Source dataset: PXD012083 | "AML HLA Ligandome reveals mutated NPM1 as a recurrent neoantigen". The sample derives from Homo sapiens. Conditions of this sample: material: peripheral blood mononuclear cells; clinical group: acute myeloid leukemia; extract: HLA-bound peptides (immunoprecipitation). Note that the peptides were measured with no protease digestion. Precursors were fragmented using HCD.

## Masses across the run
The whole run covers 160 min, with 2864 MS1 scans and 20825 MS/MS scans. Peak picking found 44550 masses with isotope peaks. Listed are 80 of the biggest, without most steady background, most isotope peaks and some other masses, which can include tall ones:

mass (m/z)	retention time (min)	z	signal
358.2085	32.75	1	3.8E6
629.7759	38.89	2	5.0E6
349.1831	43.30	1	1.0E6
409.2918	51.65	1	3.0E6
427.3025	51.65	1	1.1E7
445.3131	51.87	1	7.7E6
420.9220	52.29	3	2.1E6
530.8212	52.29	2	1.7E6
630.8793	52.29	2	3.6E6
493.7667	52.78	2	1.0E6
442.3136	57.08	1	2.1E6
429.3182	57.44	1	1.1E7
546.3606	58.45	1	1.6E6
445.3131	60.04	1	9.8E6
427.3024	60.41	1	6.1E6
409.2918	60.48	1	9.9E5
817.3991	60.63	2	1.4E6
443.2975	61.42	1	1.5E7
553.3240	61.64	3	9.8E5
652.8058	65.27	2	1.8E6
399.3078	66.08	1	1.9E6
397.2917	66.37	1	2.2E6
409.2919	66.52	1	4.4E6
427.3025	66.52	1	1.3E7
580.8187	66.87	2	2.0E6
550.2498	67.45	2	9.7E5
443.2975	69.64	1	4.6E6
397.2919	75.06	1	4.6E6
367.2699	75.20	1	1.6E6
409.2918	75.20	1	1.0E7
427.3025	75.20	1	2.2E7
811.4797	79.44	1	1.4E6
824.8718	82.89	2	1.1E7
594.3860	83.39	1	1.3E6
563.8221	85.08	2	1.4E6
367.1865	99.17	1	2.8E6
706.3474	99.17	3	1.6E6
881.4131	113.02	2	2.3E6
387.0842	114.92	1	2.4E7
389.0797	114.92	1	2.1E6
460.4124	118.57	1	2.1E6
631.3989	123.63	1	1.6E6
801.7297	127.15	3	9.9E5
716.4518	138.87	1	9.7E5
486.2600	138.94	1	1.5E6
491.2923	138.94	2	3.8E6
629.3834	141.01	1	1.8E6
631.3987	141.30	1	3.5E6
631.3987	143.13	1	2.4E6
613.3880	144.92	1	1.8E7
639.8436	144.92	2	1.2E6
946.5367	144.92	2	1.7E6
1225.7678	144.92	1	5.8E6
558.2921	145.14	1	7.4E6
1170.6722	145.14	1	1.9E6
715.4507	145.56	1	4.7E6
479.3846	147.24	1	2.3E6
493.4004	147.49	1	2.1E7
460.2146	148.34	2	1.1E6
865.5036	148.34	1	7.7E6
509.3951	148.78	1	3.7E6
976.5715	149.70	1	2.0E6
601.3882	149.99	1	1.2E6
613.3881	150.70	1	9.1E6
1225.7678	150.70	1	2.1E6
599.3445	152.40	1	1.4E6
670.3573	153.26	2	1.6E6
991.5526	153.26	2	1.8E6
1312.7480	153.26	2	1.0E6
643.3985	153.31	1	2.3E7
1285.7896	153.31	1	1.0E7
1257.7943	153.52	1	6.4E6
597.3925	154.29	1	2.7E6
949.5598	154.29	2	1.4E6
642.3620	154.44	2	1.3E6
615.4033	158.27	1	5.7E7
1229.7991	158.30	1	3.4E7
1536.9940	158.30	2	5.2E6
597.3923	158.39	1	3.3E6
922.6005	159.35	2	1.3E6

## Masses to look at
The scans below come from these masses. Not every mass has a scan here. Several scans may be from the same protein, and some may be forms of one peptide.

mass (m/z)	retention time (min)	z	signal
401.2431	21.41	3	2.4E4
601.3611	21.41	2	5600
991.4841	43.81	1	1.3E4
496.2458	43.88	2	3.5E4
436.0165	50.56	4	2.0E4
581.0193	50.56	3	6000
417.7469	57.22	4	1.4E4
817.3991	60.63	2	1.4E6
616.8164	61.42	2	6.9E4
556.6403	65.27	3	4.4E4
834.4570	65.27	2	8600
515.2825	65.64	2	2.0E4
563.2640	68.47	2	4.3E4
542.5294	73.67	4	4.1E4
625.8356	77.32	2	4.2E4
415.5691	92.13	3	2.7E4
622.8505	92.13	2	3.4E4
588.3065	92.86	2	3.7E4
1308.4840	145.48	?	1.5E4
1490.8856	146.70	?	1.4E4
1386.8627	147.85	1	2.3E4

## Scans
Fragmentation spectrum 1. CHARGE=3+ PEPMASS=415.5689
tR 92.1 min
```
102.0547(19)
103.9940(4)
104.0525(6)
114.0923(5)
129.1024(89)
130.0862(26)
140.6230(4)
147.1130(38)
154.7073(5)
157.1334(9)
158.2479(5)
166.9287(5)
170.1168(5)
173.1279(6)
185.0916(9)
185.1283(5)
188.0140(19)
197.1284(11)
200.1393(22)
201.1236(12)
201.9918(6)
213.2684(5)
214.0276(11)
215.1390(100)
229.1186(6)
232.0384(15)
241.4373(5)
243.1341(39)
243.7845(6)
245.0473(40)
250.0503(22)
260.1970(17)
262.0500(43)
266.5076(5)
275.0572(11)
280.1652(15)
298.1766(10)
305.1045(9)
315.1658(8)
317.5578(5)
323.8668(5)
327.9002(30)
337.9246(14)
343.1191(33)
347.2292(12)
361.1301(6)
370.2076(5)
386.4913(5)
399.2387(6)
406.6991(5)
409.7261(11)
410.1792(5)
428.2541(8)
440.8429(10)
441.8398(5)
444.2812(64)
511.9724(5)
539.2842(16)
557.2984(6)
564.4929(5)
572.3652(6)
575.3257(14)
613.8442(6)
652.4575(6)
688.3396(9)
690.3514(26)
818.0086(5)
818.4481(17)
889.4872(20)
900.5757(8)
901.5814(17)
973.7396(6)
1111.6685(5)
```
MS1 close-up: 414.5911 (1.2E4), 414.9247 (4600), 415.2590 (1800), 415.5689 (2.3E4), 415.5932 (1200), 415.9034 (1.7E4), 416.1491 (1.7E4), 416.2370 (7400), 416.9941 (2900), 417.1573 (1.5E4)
Peak labels:
- y1 +K, 147.1130
- y2 +L, 260.1970
- y3 +S, 347.2292
- y4 +P, 444.2812
- y5 +M, 575.3257
- y6 +D, 690.3514
- y7 +K, 818.4481
- y7++, 409.7261
- y8 +A, 889.4872
- b2 +IE, 243.1341
- y1-H2O, 129.1024
- y1-NH3, 130.0862
- y10-H2O++, 557.2984
- a2, 215.1390
- internal-PSL-H2O, 280.1652
- internal-PSL, 298.1766
- internal-AKD, 315.1658
- internal-LAKD, 428.2541
- immonium E, 102.0547
- immonium M, 104.0525
Candidates:
  IELAKDMPSLK [99%]

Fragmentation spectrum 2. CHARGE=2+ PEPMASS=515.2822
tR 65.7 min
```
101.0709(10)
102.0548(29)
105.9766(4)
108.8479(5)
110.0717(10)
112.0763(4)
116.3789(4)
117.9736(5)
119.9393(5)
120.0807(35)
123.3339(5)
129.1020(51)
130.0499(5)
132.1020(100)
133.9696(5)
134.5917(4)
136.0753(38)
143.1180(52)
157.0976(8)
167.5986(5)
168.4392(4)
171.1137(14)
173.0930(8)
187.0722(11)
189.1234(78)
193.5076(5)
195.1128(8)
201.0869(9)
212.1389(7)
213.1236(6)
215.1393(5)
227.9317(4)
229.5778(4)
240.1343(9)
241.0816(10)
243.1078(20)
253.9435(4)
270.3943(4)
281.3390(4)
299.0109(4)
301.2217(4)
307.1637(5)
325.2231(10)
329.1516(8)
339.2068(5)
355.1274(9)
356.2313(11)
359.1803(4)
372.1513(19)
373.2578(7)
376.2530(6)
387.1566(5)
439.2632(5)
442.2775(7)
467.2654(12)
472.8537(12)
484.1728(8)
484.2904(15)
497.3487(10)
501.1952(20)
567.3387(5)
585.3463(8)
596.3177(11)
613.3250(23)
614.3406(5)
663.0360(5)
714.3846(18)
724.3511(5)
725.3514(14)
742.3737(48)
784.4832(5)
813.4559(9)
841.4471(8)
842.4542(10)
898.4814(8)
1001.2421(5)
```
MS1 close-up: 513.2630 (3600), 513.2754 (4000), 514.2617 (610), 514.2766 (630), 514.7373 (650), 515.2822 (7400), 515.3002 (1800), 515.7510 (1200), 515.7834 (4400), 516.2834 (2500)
Peak labels:
- y1 +L, 132.1020
- y2 +G, 189.1234
- b3 +KIN, 356.2313
- b4 +Q, 484.2904
- b5 +E, 613.3250
- b5++, 307.1637
- b6 +E, 742.3737
- b7 +V, 841.4471
- y2-H2O, 171.1137
- b3-NH3, 339.2068
- b4-NH3, 467.2654
- b6-H2O, 724.3511
- b6-NH3, 725.3514
- internal-NQE, 372.1513
- internal-NQEE, 501.1952
- immonium Q, 101.0709
- immonium E, 102.0548
Candidates:
  KINQEEVGL [99%]

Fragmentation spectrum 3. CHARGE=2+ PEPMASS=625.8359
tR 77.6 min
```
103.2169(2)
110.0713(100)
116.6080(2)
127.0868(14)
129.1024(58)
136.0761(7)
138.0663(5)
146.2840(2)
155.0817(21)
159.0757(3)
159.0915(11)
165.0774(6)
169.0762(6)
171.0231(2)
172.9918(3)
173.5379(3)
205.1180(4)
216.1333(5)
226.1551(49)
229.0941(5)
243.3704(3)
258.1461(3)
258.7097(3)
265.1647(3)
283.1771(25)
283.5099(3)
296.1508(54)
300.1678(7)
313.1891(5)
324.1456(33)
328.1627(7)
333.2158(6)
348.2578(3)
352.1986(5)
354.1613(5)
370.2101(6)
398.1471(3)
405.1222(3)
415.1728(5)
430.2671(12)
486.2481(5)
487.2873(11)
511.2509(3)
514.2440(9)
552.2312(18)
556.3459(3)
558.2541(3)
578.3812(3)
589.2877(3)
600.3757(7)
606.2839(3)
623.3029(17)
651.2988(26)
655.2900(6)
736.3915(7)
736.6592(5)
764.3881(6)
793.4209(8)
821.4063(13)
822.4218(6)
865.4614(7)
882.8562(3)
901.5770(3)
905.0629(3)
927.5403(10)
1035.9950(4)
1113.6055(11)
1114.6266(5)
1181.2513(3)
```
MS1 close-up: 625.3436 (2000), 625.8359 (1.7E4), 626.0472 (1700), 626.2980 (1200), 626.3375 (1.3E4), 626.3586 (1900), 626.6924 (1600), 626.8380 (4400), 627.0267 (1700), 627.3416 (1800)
Peak labels:
- y2 +SV, 205.1180
- y3 +K, 333.2158
- y4 +P, 430.2671
- y5 +G, 487.2873
- y6 +L, 600.3757
- y11, 1113.6055
- b2 +HW, 324.1456
- b5 +GGN, 552.2312
- b6 +V, 651.2988
- b7 +L, 764.3881
- b8 +G, 821.4063
- a2, 296.1508
- a6, 623.3029
- a7, 736.3915
- internal-GP-CO, 127.0868
- internal-GP, 155.0817
- internal-KS, 216.1333
- internal-PK, 226.1551
- internal-GGN, 229.0941
- internal-GPK, 283.1771
- internal-PKS, 313.1891
- internal-GGNV, 328.1627
- internal-GPKS, 370.2101
- internal-WGGN, 415.1728
- immonium H, 110.0713
- immonium W, 159.0915
Candidates:
  HWGGNVLGPKSV [99%]

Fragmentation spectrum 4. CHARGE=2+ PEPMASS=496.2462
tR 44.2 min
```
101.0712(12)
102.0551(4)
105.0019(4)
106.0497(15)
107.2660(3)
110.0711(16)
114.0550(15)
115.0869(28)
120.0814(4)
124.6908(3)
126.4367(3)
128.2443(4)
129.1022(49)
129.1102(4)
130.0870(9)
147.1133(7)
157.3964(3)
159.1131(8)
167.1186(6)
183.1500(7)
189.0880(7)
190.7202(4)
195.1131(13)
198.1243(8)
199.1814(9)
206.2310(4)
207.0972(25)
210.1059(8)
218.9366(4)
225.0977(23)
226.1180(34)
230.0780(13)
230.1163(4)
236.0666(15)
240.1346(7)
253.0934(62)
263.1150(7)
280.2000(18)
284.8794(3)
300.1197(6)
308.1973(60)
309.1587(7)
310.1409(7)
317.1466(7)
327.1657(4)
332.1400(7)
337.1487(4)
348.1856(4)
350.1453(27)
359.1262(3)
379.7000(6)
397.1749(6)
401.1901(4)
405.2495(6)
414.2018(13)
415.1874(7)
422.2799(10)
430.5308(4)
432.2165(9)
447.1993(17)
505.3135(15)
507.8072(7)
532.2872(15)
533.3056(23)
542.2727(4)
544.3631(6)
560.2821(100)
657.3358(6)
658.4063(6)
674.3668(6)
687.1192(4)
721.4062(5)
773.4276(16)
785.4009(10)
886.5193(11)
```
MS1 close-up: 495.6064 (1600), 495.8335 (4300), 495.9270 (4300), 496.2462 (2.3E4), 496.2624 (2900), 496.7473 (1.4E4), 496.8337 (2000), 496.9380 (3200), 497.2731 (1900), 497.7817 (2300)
Peak labels:
- y1 +S, 106.0497
- y2 +T, 207.0972
- b2 +DH, 253.0934
- b3 +P, 350.1453
- b4 +P, 447.1993
- b5 +L, 560.2821
- b6 +P, 657.3358
- b7 +Q, 785.4009
- y2-H2O, 189.0880
- y3-H2O, 317.1466
- y4-H2O, 414.2018
- y4-NH3, 415.1874
- b3-H2O, 332.1400
- b5-H2O, 542.2727
- a2, 225.0977
- a5, 532.2872
- internal-PPL, 308.1973
- internal-PQT-H2O, 309.1587
- internal-PQT, 327.1657
- internal-PPLP, 405.2495
- internal-PPLPQ, 533.3056
- immonium Q, 101.0712
- immonium H, 110.0711
Candidates:
  DHPPLPQTS [99%]

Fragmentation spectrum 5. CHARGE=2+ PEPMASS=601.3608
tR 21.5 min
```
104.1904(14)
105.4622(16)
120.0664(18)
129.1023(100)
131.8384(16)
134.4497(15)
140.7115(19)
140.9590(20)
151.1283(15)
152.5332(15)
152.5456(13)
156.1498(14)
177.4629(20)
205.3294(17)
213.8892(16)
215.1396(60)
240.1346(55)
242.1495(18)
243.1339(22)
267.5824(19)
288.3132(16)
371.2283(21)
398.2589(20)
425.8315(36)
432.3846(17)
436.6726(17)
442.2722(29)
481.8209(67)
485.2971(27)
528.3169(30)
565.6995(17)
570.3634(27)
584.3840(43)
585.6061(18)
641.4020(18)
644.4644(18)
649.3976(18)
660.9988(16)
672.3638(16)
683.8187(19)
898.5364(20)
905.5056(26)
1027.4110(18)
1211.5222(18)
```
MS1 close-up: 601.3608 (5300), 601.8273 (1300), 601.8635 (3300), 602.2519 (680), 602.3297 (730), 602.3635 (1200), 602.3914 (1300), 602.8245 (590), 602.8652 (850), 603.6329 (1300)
Peak labels:
- y1 +T, 120.0664
- b2 +LE, 243.1339
- b3 +K, 371.2283
- b4 +A, 442.2722
- b5 +K, 570.3634
- b6 +A, 641.4020
- b8 +KE, 898.5364
- a2, 215.1396
Candidates:
  LEKAKAKELAT [95%]

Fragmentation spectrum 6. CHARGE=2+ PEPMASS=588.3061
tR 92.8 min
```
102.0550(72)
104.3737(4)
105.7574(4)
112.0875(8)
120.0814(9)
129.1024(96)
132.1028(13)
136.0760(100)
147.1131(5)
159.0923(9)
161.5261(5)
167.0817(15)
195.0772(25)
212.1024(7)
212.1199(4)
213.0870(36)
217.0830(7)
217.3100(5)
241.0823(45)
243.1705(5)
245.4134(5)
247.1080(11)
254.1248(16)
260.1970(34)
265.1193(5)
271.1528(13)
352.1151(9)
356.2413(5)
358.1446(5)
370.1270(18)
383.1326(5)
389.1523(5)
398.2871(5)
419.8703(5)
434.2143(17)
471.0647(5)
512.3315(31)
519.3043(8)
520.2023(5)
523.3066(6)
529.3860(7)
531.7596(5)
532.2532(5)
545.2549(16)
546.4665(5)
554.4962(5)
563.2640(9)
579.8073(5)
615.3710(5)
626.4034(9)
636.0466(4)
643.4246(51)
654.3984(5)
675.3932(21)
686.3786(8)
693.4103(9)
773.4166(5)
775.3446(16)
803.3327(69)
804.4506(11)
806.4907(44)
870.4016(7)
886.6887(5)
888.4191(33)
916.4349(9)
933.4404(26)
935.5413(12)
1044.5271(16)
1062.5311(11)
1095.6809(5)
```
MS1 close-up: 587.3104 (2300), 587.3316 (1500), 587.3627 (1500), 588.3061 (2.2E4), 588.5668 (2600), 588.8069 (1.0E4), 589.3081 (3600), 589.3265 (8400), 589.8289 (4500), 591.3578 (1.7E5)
Peak labels:
- y1 +I, 132.1028
- y2 +K, 260.1970
- y4 +RI, 529.3860
- y5 +N, 643.4246
- y6 +Y, 806.4907
- y7 +E, 935.5413
- b2 +(pyro)-QE, 241.0823
- b3 +E, 370.1270
- b6 +YNR, 803.3327
- b8 +IK, 1044.5271
- y2-NH3, 243.1705
- y5-NH3, 626.4034
- b3-H2O, 352.1151
- a2, 213.0870
- a6, 775.3446
- internal-NR, 271.1528
- internal-RIK, 398.2871
- internal-YNR, 434.2143
- internal-NRIK, 512.3315
- internal-EYNR, 563.2640
- immonium E, 102.0550
- immonium R-NH3, 112.0875
- immonium Y, 136.0760
Candidates:
  (pyro)-QEEYNRIKI [99%]

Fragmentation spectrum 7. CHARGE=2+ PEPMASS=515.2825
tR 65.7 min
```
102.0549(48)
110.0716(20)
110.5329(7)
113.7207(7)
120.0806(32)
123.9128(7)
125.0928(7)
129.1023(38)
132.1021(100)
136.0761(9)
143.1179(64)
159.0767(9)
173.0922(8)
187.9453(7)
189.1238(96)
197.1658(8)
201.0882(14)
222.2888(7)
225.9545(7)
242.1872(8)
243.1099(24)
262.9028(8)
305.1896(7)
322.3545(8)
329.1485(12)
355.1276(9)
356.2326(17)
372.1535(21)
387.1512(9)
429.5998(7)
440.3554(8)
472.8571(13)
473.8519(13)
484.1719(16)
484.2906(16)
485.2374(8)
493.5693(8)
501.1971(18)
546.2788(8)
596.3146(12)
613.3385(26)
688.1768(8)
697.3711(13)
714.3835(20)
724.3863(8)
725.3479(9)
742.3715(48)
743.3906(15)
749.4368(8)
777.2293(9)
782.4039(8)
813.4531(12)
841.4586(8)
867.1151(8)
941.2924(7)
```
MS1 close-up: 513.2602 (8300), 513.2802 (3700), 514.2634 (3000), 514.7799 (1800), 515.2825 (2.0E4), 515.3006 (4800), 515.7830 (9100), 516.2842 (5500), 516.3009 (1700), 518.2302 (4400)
The same precursor as scan 2 and at about the same time. The peaks in common include that scan's b3, b4, b5, b6, y1 and y2.
Peak labels:
- y1 +L, 132.1021
- y2 +G, 189.1238
- y5 +EEV, 546.2788
- b2 +KI, 242.1872
- b3 +N, 356.2326
- b4 +Q, 484.2906
- b5 +E, 613.3385
- b6 +E, 742.3715
- b5-NH3, 596.3146
- b6-NH3, 725.3479
- a6, 714.3835
- internal-NQE, 372.1535
- internal-QEE, 387.1512
- internal-INQE, 485.2374
- internal-NQEE, 501.1971
- immonium E, 102.0549
Candidates:
  KINQEEVGL [99%]

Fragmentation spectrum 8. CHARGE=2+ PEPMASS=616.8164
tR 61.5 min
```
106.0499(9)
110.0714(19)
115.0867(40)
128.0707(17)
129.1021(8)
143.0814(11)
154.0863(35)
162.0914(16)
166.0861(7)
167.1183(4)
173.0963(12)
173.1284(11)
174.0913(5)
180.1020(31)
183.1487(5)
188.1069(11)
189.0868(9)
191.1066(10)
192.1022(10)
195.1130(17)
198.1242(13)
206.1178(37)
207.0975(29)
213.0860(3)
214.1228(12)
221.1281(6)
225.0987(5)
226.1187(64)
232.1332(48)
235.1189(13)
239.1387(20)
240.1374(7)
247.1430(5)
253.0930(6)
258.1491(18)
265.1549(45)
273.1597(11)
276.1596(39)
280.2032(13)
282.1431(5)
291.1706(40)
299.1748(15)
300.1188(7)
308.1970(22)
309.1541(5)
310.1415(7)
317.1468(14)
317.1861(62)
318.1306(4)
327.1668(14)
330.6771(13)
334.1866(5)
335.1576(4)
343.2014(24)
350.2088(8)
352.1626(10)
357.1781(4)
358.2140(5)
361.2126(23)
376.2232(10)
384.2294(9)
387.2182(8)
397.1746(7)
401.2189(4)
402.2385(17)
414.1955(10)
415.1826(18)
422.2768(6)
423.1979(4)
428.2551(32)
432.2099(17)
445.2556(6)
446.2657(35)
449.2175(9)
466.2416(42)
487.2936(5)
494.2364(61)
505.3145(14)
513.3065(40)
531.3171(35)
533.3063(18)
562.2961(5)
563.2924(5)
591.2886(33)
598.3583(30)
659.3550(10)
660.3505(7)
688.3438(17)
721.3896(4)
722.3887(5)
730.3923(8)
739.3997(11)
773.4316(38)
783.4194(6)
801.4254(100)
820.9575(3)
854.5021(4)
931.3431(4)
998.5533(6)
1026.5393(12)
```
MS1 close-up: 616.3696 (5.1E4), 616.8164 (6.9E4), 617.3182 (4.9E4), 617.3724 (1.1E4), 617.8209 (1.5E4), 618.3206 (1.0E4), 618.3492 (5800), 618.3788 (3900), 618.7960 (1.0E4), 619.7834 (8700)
Against scan 4, this peptide measures about 241.14 Da heavier. Shared peaks include that scan's y1 and y2. Moved by the same mass: scan 4's b2 to 494.2364 (b5 here), b3 to 591.2886 (b6 here), b4 to 688.3438 (b7 here), b5 to 801.4254 (b8 here), b7 to 1026.5393 (b10 here).
Peak labels:
- y1 +S, 106.0499
- y2 +T, 207.0975
- y3 +Q, 335.1576
- y4 +P, 432.2099
- y7 +PPL, 739.3997
- b2 +AA, 143.0814
- b4 +VD, 357.1781
- b5 +H, 494.2364
- b6 +P, 591.2886
- b7 +P, 688.3438
- b8 +L, 801.4254
- b8++, 401.2189
- b10 +PQ, 1026.5393
- y2-H2O, 189.0868
- y3-H2O, 317.1468
- y3-NH3, 318.1306
- y4-H2O, 414.1955
- y4-NH3, 415.1826
- y7-H2O, 721.3896
- b8-H2O, 783.4194
- a2, 115.0867
- a5, 466.2416
- a6, 563.2924
- a7, 660.3505
- a8, 773.4316
- internal-PPL, 308.1970
- internal-PQT-H2O, 309.1541
- internal-PQT, 327.1668
- internal-VDH, 352.1626
- internal-AVDH, 423.1979
- internal-HPPL, 445.2556
- internal-VDHP, 449.2175
- internal-PPLPQ, 533.3063
- immonium H, 110.0714
Candidates:
  AAVDHPPLPQTS [99%]

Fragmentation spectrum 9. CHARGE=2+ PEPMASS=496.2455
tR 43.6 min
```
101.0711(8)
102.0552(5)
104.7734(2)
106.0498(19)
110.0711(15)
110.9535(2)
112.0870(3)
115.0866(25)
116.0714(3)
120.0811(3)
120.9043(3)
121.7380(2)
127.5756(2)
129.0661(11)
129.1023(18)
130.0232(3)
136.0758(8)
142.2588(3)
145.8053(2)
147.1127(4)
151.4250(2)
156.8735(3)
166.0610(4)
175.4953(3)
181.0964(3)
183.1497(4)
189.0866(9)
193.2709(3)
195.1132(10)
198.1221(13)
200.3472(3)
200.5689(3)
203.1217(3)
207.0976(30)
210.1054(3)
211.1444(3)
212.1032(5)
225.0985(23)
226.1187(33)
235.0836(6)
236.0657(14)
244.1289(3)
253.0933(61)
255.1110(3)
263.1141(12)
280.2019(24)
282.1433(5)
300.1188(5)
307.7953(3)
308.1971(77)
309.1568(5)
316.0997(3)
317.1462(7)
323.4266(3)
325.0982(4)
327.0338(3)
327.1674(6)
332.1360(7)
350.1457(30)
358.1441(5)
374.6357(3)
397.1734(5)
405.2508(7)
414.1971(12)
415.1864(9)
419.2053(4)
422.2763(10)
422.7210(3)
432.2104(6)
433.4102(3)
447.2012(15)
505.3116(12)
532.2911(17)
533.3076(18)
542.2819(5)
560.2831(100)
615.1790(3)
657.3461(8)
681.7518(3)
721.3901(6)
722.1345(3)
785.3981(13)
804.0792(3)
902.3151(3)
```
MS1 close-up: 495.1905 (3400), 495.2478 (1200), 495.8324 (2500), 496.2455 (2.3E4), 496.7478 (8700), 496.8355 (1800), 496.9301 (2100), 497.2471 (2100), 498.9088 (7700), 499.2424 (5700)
Same precursor as scan 4. Recurring here: scan 4's b2, b3, b4, b5, b7, y1 and y2.
Peak labels:
- y1 +S, 106.0498
- y2 +T, 207.0976
- y4 +PQ, 432.2104
- b2 +DH, 253.0933
- b3 +P, 350.1457
- b4 +P, 447.2012
- b5 +L, 560.2831
- b7 +PQ, 785.3981
- y2-H2O, 189.0866
- y3-H2O, 317.1462
- y4-H2O, 414.1971
- y4-NH3, 415.1864
- y7-H2O, 721.3901
- b2-H2O, 235.0836
- b3-H2O, 332.1360
- a2, 225.0985
- a4, 419.2053
- a5, 532.2911
- internal-PL-CO, 183.1497
- internal-PP, 195.1132
- internal-PQ-CO, 198.1221
- internal-PL, 211.1444
- internal-PQ, 226.1187
- internal-PPL, 308.1971
- internal-PQT-H2O, 309.1568
- internal-PQT, 327.1674
- internal-PPLP, 405.2508
- internal-PPLPQ, 533.3076
- immonium Q, 101.0711
- immonium H, 110.0711
Candidates:
  DHPPLPQTS [99%]

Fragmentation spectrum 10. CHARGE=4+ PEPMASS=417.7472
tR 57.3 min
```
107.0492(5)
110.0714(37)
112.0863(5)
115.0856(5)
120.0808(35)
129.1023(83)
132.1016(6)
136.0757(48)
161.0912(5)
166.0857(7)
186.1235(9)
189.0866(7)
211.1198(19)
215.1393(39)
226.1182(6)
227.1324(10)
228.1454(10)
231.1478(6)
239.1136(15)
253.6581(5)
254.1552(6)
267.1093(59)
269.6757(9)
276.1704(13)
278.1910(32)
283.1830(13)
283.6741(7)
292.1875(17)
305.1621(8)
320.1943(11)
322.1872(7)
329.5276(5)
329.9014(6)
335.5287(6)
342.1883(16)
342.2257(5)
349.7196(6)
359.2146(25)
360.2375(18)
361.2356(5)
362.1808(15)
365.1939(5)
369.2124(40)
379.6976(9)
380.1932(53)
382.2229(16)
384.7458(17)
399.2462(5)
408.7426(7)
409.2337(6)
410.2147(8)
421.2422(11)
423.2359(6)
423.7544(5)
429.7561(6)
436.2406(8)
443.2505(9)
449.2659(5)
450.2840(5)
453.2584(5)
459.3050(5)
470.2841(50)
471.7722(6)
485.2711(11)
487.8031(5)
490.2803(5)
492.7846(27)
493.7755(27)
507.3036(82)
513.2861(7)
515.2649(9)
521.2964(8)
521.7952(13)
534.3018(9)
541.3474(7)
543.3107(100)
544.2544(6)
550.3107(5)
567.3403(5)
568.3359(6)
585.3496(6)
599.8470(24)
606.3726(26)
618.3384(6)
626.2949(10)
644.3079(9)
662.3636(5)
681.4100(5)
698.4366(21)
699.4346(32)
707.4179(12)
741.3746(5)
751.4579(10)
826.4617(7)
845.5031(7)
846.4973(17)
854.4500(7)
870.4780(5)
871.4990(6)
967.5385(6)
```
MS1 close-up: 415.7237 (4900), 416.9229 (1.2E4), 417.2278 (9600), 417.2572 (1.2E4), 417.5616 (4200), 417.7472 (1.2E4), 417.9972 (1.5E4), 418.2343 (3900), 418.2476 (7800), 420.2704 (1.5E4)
Peak labels:
- y2 +PV, 215.1393
- y5 +GRI, 541.3474
- y7++ +AR, 384.7458
- y8++ +E, 449.2659
- y9++ +S, 492.7846
- y10++ +T, 543.3107
- y11++ +L, 599.8470
- b2 +AR, 228.1454
- b3 +N, 342.1883
- b4 +K, 470.2841
- b5++ +L, 292.1875
- y7-NH3, 751.4579
- y9-NH3, 967.5385
- y10-H2O++, 534.3018
- b2-NH3, 211.1198
- b4-NH3, 453.2584
- b4-NH3++, 227.1324
- b5-H2O++, 283.1830
- b5-NH3++, 283.6741
- b12-NH3++, 662.3636
- internal-RNK, 399.2462
- immonium R-NH3, 112.0863
Candidates:
  ARNKLTSEARGRIPV [99%]
Probable co-eluting peptide: HEIYTVGKRF (3+, m/z 417.23): y1 166.0857, b2 267.1093, y2 322.1872, b3 380.1932, y3 450.2840, y4 507.3036, y5 606.3726, b5 644.3079, y6 707.4179, y7 870.4780

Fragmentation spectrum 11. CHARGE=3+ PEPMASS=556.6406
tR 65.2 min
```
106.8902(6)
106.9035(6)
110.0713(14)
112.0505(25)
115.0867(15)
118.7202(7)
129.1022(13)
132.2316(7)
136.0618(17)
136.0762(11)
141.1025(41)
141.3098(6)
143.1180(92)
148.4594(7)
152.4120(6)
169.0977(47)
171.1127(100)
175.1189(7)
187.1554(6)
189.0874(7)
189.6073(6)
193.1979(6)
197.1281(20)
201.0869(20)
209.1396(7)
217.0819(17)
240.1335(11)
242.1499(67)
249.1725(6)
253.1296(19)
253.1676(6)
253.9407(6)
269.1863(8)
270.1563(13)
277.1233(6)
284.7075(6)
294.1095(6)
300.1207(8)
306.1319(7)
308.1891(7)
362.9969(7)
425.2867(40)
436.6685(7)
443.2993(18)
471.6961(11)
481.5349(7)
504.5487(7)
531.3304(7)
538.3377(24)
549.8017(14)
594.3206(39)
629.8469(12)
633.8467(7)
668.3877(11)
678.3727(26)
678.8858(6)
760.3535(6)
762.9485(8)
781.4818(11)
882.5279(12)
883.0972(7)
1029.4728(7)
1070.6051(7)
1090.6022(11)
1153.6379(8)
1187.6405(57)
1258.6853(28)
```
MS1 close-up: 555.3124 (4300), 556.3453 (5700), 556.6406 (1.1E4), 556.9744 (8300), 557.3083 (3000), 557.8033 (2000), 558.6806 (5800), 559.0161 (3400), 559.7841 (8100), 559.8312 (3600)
Peak labels:
- y3 +SEA, 306.1319
- y10, 1090.6022
- y11 +P, 1187.6405
- y11++, 594.3206
- y12 +A, 1258.6853
- y12++, 629.8469
- y13++ +P, 678.3727
- b2 +GL, 171.1127
- b3 +A, 242.1499
- y2-H2O, 201.0869
- a2, 143.1180
- internal-AP-CO, 141.1025
- internal-AP, 169.0977
- internal-TS, 189.0874
- internal-SE, 217.0819
- internal-PTARNK, 668.3877
Candidates:
  GLAAPAPTARNKLTSEA [90%]

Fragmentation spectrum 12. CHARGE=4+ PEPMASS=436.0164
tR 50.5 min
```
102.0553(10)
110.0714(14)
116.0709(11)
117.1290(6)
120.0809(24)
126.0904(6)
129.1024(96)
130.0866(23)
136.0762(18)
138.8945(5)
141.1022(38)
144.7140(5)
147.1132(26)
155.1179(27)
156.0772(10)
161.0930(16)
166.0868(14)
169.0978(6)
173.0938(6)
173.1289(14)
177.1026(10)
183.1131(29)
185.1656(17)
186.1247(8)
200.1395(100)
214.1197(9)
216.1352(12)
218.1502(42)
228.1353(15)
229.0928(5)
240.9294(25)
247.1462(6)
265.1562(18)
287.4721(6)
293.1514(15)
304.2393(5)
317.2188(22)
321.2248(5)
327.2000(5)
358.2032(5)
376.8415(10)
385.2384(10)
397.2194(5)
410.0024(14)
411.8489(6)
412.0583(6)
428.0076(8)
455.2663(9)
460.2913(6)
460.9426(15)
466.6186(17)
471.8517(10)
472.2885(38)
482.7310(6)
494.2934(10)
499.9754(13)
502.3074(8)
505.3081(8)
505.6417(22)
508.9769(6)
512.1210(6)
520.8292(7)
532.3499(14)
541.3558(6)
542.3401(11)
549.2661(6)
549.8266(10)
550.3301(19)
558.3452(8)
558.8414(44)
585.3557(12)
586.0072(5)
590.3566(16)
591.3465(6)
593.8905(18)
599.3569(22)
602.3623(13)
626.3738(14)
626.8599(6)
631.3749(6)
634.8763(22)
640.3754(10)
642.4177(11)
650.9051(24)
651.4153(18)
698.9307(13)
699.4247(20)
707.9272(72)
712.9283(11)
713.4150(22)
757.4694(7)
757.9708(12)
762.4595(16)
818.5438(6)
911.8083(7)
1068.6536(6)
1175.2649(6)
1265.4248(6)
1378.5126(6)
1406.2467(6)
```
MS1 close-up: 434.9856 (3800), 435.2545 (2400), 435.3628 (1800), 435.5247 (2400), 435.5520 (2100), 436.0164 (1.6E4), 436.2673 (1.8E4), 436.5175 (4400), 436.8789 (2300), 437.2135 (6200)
Peak labels:
- y1 +K, 147.1132
- y2 +A, 218.1502
- y3 +V, 317.2188
- y5 +SK, 532.3499
- y10++, 593.8905
- y11++ +N, 650.9051
- y12++ +N, 707.9272
- y12+++, 472.2885
- y13++ +V, 757.4694
- y13+++, 505.3081
- b2 +NL, 228.1353
- b3 +V, 327.2000
- b12++, 712.9283
- b13++ +V, 762.4595
- y1-H2O, 129.1024
- y1-NH3, 130.0866
- y6-H2O, 642.4177
- y12-H2O++, 698.9307
- y12-NH3++, 699.4247
- a2, 200.1395
- internal-RKEK, 542.3401
- immonium E, 102.0553
- y13++ isotope, 757.9708
Candidates:
  NLVNNLRKEKSKVAK [99%]

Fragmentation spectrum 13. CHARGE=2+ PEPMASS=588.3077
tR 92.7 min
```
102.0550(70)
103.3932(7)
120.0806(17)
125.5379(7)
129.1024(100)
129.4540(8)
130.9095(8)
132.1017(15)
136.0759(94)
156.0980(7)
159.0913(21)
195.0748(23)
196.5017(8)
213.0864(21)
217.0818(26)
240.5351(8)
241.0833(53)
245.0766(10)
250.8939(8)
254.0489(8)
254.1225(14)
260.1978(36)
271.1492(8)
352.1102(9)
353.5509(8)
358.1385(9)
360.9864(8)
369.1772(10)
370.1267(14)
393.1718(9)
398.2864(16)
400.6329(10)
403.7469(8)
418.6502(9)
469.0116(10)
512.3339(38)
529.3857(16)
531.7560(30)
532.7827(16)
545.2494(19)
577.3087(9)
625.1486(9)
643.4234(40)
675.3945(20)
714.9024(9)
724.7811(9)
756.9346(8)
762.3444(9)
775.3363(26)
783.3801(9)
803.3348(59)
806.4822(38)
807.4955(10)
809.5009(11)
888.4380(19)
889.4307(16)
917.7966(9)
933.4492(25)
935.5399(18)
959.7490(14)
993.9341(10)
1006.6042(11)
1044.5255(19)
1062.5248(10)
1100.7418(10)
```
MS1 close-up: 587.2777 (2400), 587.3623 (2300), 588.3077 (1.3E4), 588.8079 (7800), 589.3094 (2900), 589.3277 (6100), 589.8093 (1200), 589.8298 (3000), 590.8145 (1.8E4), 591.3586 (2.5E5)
The same precursor as scan 6 and at about the same time. Recurring here: scan 6's b6, b8, y1, y2, y4, y5, y6 and y7.
Peak labels:
- y1 +I, 132.1017
- y2 +K, 260.1978
- y4 +RI, 529.3857
- y5 +N, 643.4234
- y6 +Y, 806.4822
- y6++, 403.7469
- y7 +E, 935.5399
- y8++ +E, 532.7827
- b2 +(pyro)-QE, 241.0833
- b3 +E, 370.1267
- b6 +YNR, 803.3348
- b8 +IK, 1044.5255
- b3-H2O, 352.1102
- b6-H2O++, 393.1718
- a2, 213.0864
- a6, 775.3363
- internal-RIK, 398.2864
- internal-NRIK, 512.3339
- immonium E, 102.0550
- immonium Y, 136.0759
Candidates:
  (pyro)-QEEYNRIKI [99%]

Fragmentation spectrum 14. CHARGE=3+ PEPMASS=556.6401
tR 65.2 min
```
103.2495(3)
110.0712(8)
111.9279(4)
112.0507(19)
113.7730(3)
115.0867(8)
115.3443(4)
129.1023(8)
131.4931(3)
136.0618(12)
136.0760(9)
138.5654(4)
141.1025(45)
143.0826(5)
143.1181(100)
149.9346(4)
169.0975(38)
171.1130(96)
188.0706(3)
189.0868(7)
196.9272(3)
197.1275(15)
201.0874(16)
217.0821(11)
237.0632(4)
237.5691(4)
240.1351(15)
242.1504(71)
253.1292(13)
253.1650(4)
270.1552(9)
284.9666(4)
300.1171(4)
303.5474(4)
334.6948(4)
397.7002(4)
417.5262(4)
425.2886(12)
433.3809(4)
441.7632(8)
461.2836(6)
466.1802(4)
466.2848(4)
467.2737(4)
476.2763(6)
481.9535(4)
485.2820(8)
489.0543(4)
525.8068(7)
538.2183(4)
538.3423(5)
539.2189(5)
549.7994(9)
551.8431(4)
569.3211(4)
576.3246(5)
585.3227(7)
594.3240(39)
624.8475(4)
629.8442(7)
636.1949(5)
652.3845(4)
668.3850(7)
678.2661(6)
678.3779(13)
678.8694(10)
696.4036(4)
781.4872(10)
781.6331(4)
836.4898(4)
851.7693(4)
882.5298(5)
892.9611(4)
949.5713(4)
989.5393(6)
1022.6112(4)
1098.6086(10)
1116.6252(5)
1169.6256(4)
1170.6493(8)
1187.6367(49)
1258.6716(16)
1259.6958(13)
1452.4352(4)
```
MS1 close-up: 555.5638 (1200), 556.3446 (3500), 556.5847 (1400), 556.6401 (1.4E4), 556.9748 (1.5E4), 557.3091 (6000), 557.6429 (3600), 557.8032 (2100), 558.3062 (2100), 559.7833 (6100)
Same precursor as scan 11 and at about the same time. Shared peaks include scan 11's b2, b3, y11, y11++, y12, y12++ and y13++.
Peak labels:
- y9, 989.5393
- y11 +PT, 1187.6367
- y11++, 594.3240
- y12 +A, 1258.6716
- y12++, 629.8442
- y13++ +P, 678.3779
- b2 +GL, 171.1130
- b3 +A, 242.1504
- y2-H2O, 201.0874
- y11-H2O, 1169.6256
- y11-H2O++, 585.3227
- a2, 143.1181
- internal-AA-CO, 115.0867
- internal-AP-CO, 141.1025
- internal-AA, 143.0826
- internal-AP, 169.0975
- internal-TS, 189.0868
- internal-SE, 217.0821
- internal-AAP, 240.1351
- internal-PTARNK, 668.3850
Candidates:
  GLAAPAPTARNKLTSEA [90%]

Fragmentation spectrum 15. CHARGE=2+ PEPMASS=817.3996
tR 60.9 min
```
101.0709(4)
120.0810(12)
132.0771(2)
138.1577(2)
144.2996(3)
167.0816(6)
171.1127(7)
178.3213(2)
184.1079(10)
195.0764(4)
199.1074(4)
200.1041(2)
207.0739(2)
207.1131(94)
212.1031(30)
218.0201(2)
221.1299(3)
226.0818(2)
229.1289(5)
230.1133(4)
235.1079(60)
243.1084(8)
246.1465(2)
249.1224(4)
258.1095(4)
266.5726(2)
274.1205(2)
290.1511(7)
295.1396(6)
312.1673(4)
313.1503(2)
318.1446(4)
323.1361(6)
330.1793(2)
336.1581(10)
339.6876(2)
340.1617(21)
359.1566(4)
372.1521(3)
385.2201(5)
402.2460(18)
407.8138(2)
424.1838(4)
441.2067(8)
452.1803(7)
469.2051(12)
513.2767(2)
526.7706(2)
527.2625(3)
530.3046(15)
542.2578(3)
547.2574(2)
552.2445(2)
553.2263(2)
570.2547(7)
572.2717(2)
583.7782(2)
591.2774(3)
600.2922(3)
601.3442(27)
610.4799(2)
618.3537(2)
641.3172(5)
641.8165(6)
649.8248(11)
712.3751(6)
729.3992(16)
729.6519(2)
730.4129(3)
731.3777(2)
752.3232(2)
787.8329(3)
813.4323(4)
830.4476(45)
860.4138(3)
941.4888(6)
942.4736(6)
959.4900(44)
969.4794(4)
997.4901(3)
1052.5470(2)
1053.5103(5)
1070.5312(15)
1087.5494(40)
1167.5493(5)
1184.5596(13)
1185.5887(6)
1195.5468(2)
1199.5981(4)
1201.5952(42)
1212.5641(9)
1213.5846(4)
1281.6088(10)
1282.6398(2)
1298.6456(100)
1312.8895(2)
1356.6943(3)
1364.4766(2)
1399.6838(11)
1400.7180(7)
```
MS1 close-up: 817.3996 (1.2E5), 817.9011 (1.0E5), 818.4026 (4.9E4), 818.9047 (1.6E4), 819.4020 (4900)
Peak labels:
- y2 +QV, 246.1465
- y3 +R, 402.2460
- y4 +Q, 530.3046
- y5 +A, 601.3442
- y6 +Q, 729.3992
- y7 +T, 830.4476
- y8 +E, 959.4900
- y9 +Q, 1087.5494
- y10 +N, 1201.5952
- y11 +P, 1298.6456
- y11++, 649.8248
- y12 +T, 1399.6838
- b2 +SF, 235.1079
- b3 +T, 336.1581
- b5 +PN, 547.2574
- y3-NH3, 385.2201
- y4-NH3, 513.2767
- y6-NH3, 712.3751
- y8-H2O, 941.4888
- y8-NH3, 942.4736
- y9-NH3, 1070.5312
- y10-NH3, 1184.5596
- y11-NH3, 1281.6088
- y11-NH3++, 641.3172
- b3-H2O, 318.1446
- a2, 207.1131
- internal-TP-CO, 171.1127
- internal-PN-CO, 184.1079
- internal-TP, 199.1074
- internal-QA, 200.1041
- internal-PN, 212.1031
- internal-FT-CO, 221.1299
- internal-TQ, 230.1133
- internal-NQ, 243.1084
- internal-FT, 249.1224
- internal-QE, 258.1095
- internal-TPN-H2O, 295.1396
- internal-TPN, 313.1503
- internal-PNQ, 340.1617
- internal-QET, 359.1566
- internal-NQE, 372.1521
- internal-TPNQ, 441.2067
- internal-PNQE, 469.2051
- internal-PNQET, 570.2547
- immonium Q, 101.0709
- immonium F, 120.0810
- y11-NH3++ isotope, 641.8165
Candidates:
  SFTPNQETQAQRQV [99%]

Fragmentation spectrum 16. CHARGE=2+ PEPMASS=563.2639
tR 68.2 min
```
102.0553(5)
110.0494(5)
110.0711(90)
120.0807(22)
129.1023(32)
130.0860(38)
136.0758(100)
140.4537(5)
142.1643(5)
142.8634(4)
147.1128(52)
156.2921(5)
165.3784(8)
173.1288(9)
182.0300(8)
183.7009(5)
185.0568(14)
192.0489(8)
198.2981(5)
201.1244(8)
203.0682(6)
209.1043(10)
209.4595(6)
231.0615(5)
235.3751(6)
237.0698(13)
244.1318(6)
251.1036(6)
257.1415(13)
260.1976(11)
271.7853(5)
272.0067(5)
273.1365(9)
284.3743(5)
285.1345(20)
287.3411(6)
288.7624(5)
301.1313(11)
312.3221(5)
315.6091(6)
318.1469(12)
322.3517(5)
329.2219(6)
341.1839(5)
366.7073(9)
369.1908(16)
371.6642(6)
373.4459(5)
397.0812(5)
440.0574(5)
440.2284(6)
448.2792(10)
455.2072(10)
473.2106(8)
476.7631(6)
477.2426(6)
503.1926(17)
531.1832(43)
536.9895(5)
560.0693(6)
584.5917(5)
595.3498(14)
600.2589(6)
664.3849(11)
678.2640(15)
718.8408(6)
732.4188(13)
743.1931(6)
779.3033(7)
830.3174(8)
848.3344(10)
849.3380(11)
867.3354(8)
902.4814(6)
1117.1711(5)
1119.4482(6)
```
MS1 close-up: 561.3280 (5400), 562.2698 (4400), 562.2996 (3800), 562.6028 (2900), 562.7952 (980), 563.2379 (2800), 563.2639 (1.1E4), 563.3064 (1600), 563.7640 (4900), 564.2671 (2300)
Peak labels:
- y1 +K, 147.1128
- y2 +I, 260.1976
- y4 +TS, 448.2792
- y5 +F, 595.3498
- y6++ +H, 366.7073
- b2 +DD, 231.0615
- b4 +YH, 531.1832
- b5 +F, 678.2640
- b6 +T, 779.3033
- y1-H2O, 129.1023
- y1-NH3, 130.0860
- y3-H2O, 329.2219
- b7-H2O, 848.3344
- a2, 203.0682
- a4, 503.1926
- internal-SI-CO, 173.1288
- internal-SI, 201.1244
- internal-HF-CO, 257.1415
- internal-YH-CO, 273.1365
- internal-HF, 285.1345
- internal-YH, 301.1313
- immonium H, 110.0711
- immonium F, 120.0807
- immonium Y, 136.0758
Candidates:
  DDYHFTSIK [99%]

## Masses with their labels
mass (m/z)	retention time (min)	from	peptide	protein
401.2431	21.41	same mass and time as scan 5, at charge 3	LEKAKAKELAT	RPL7A
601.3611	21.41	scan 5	LEKAKAKELAT	RPL7A
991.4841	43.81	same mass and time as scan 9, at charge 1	DHPPLPQTS	MNDA
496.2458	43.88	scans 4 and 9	DHPPLPQTS	MNDA
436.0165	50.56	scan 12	NLVNNLRKEKSKVAK	MNDA
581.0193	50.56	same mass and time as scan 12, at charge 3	NLVNNLRKEKSKVAK	MNDA
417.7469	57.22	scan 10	ARNKLTSEARGRIPV	MNDA
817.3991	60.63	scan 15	SFTPNQETQAQRQV	MNDA
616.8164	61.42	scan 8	AAVDHPPLPQTS	MNDA
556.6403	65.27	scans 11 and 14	GLAAPAPTARNKLTSEA	MNDA
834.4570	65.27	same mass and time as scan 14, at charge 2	GLAAPAPTARNKLTSEA	MNDA
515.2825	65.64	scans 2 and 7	KINQEEVGL	MNDA
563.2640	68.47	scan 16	DDYHFTSIK	MNDA
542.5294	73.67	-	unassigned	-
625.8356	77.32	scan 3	HWGGNVLGPKSV	RPL7A
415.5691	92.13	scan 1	IELAKDMPSLK	MNDA
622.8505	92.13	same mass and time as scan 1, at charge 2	IELAKDMPSLK	MNDA
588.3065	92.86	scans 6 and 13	(pyro)-QEEYNRIKI	MNDA
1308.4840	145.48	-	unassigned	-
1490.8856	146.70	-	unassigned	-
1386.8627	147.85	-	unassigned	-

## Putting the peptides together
- Scans 1, 2, 4, 6, 7, 8, 9, 10, 11, 12, 13, 14, 15 and 16: 10 peptides of Myeloid cell nuclear differentiation antigen (MNDA, P41218). These scans cover residues 18-26, 40-48, 66-91, 103-132, 168-179 and 187-200 of its 407 residues.
- Scans 3 and 5: 2 peptides of Large ribosomal subunit protein eL8 (RPL7A, P62424). These scans cover residues 236-247 and 253-263 of its 266 residues.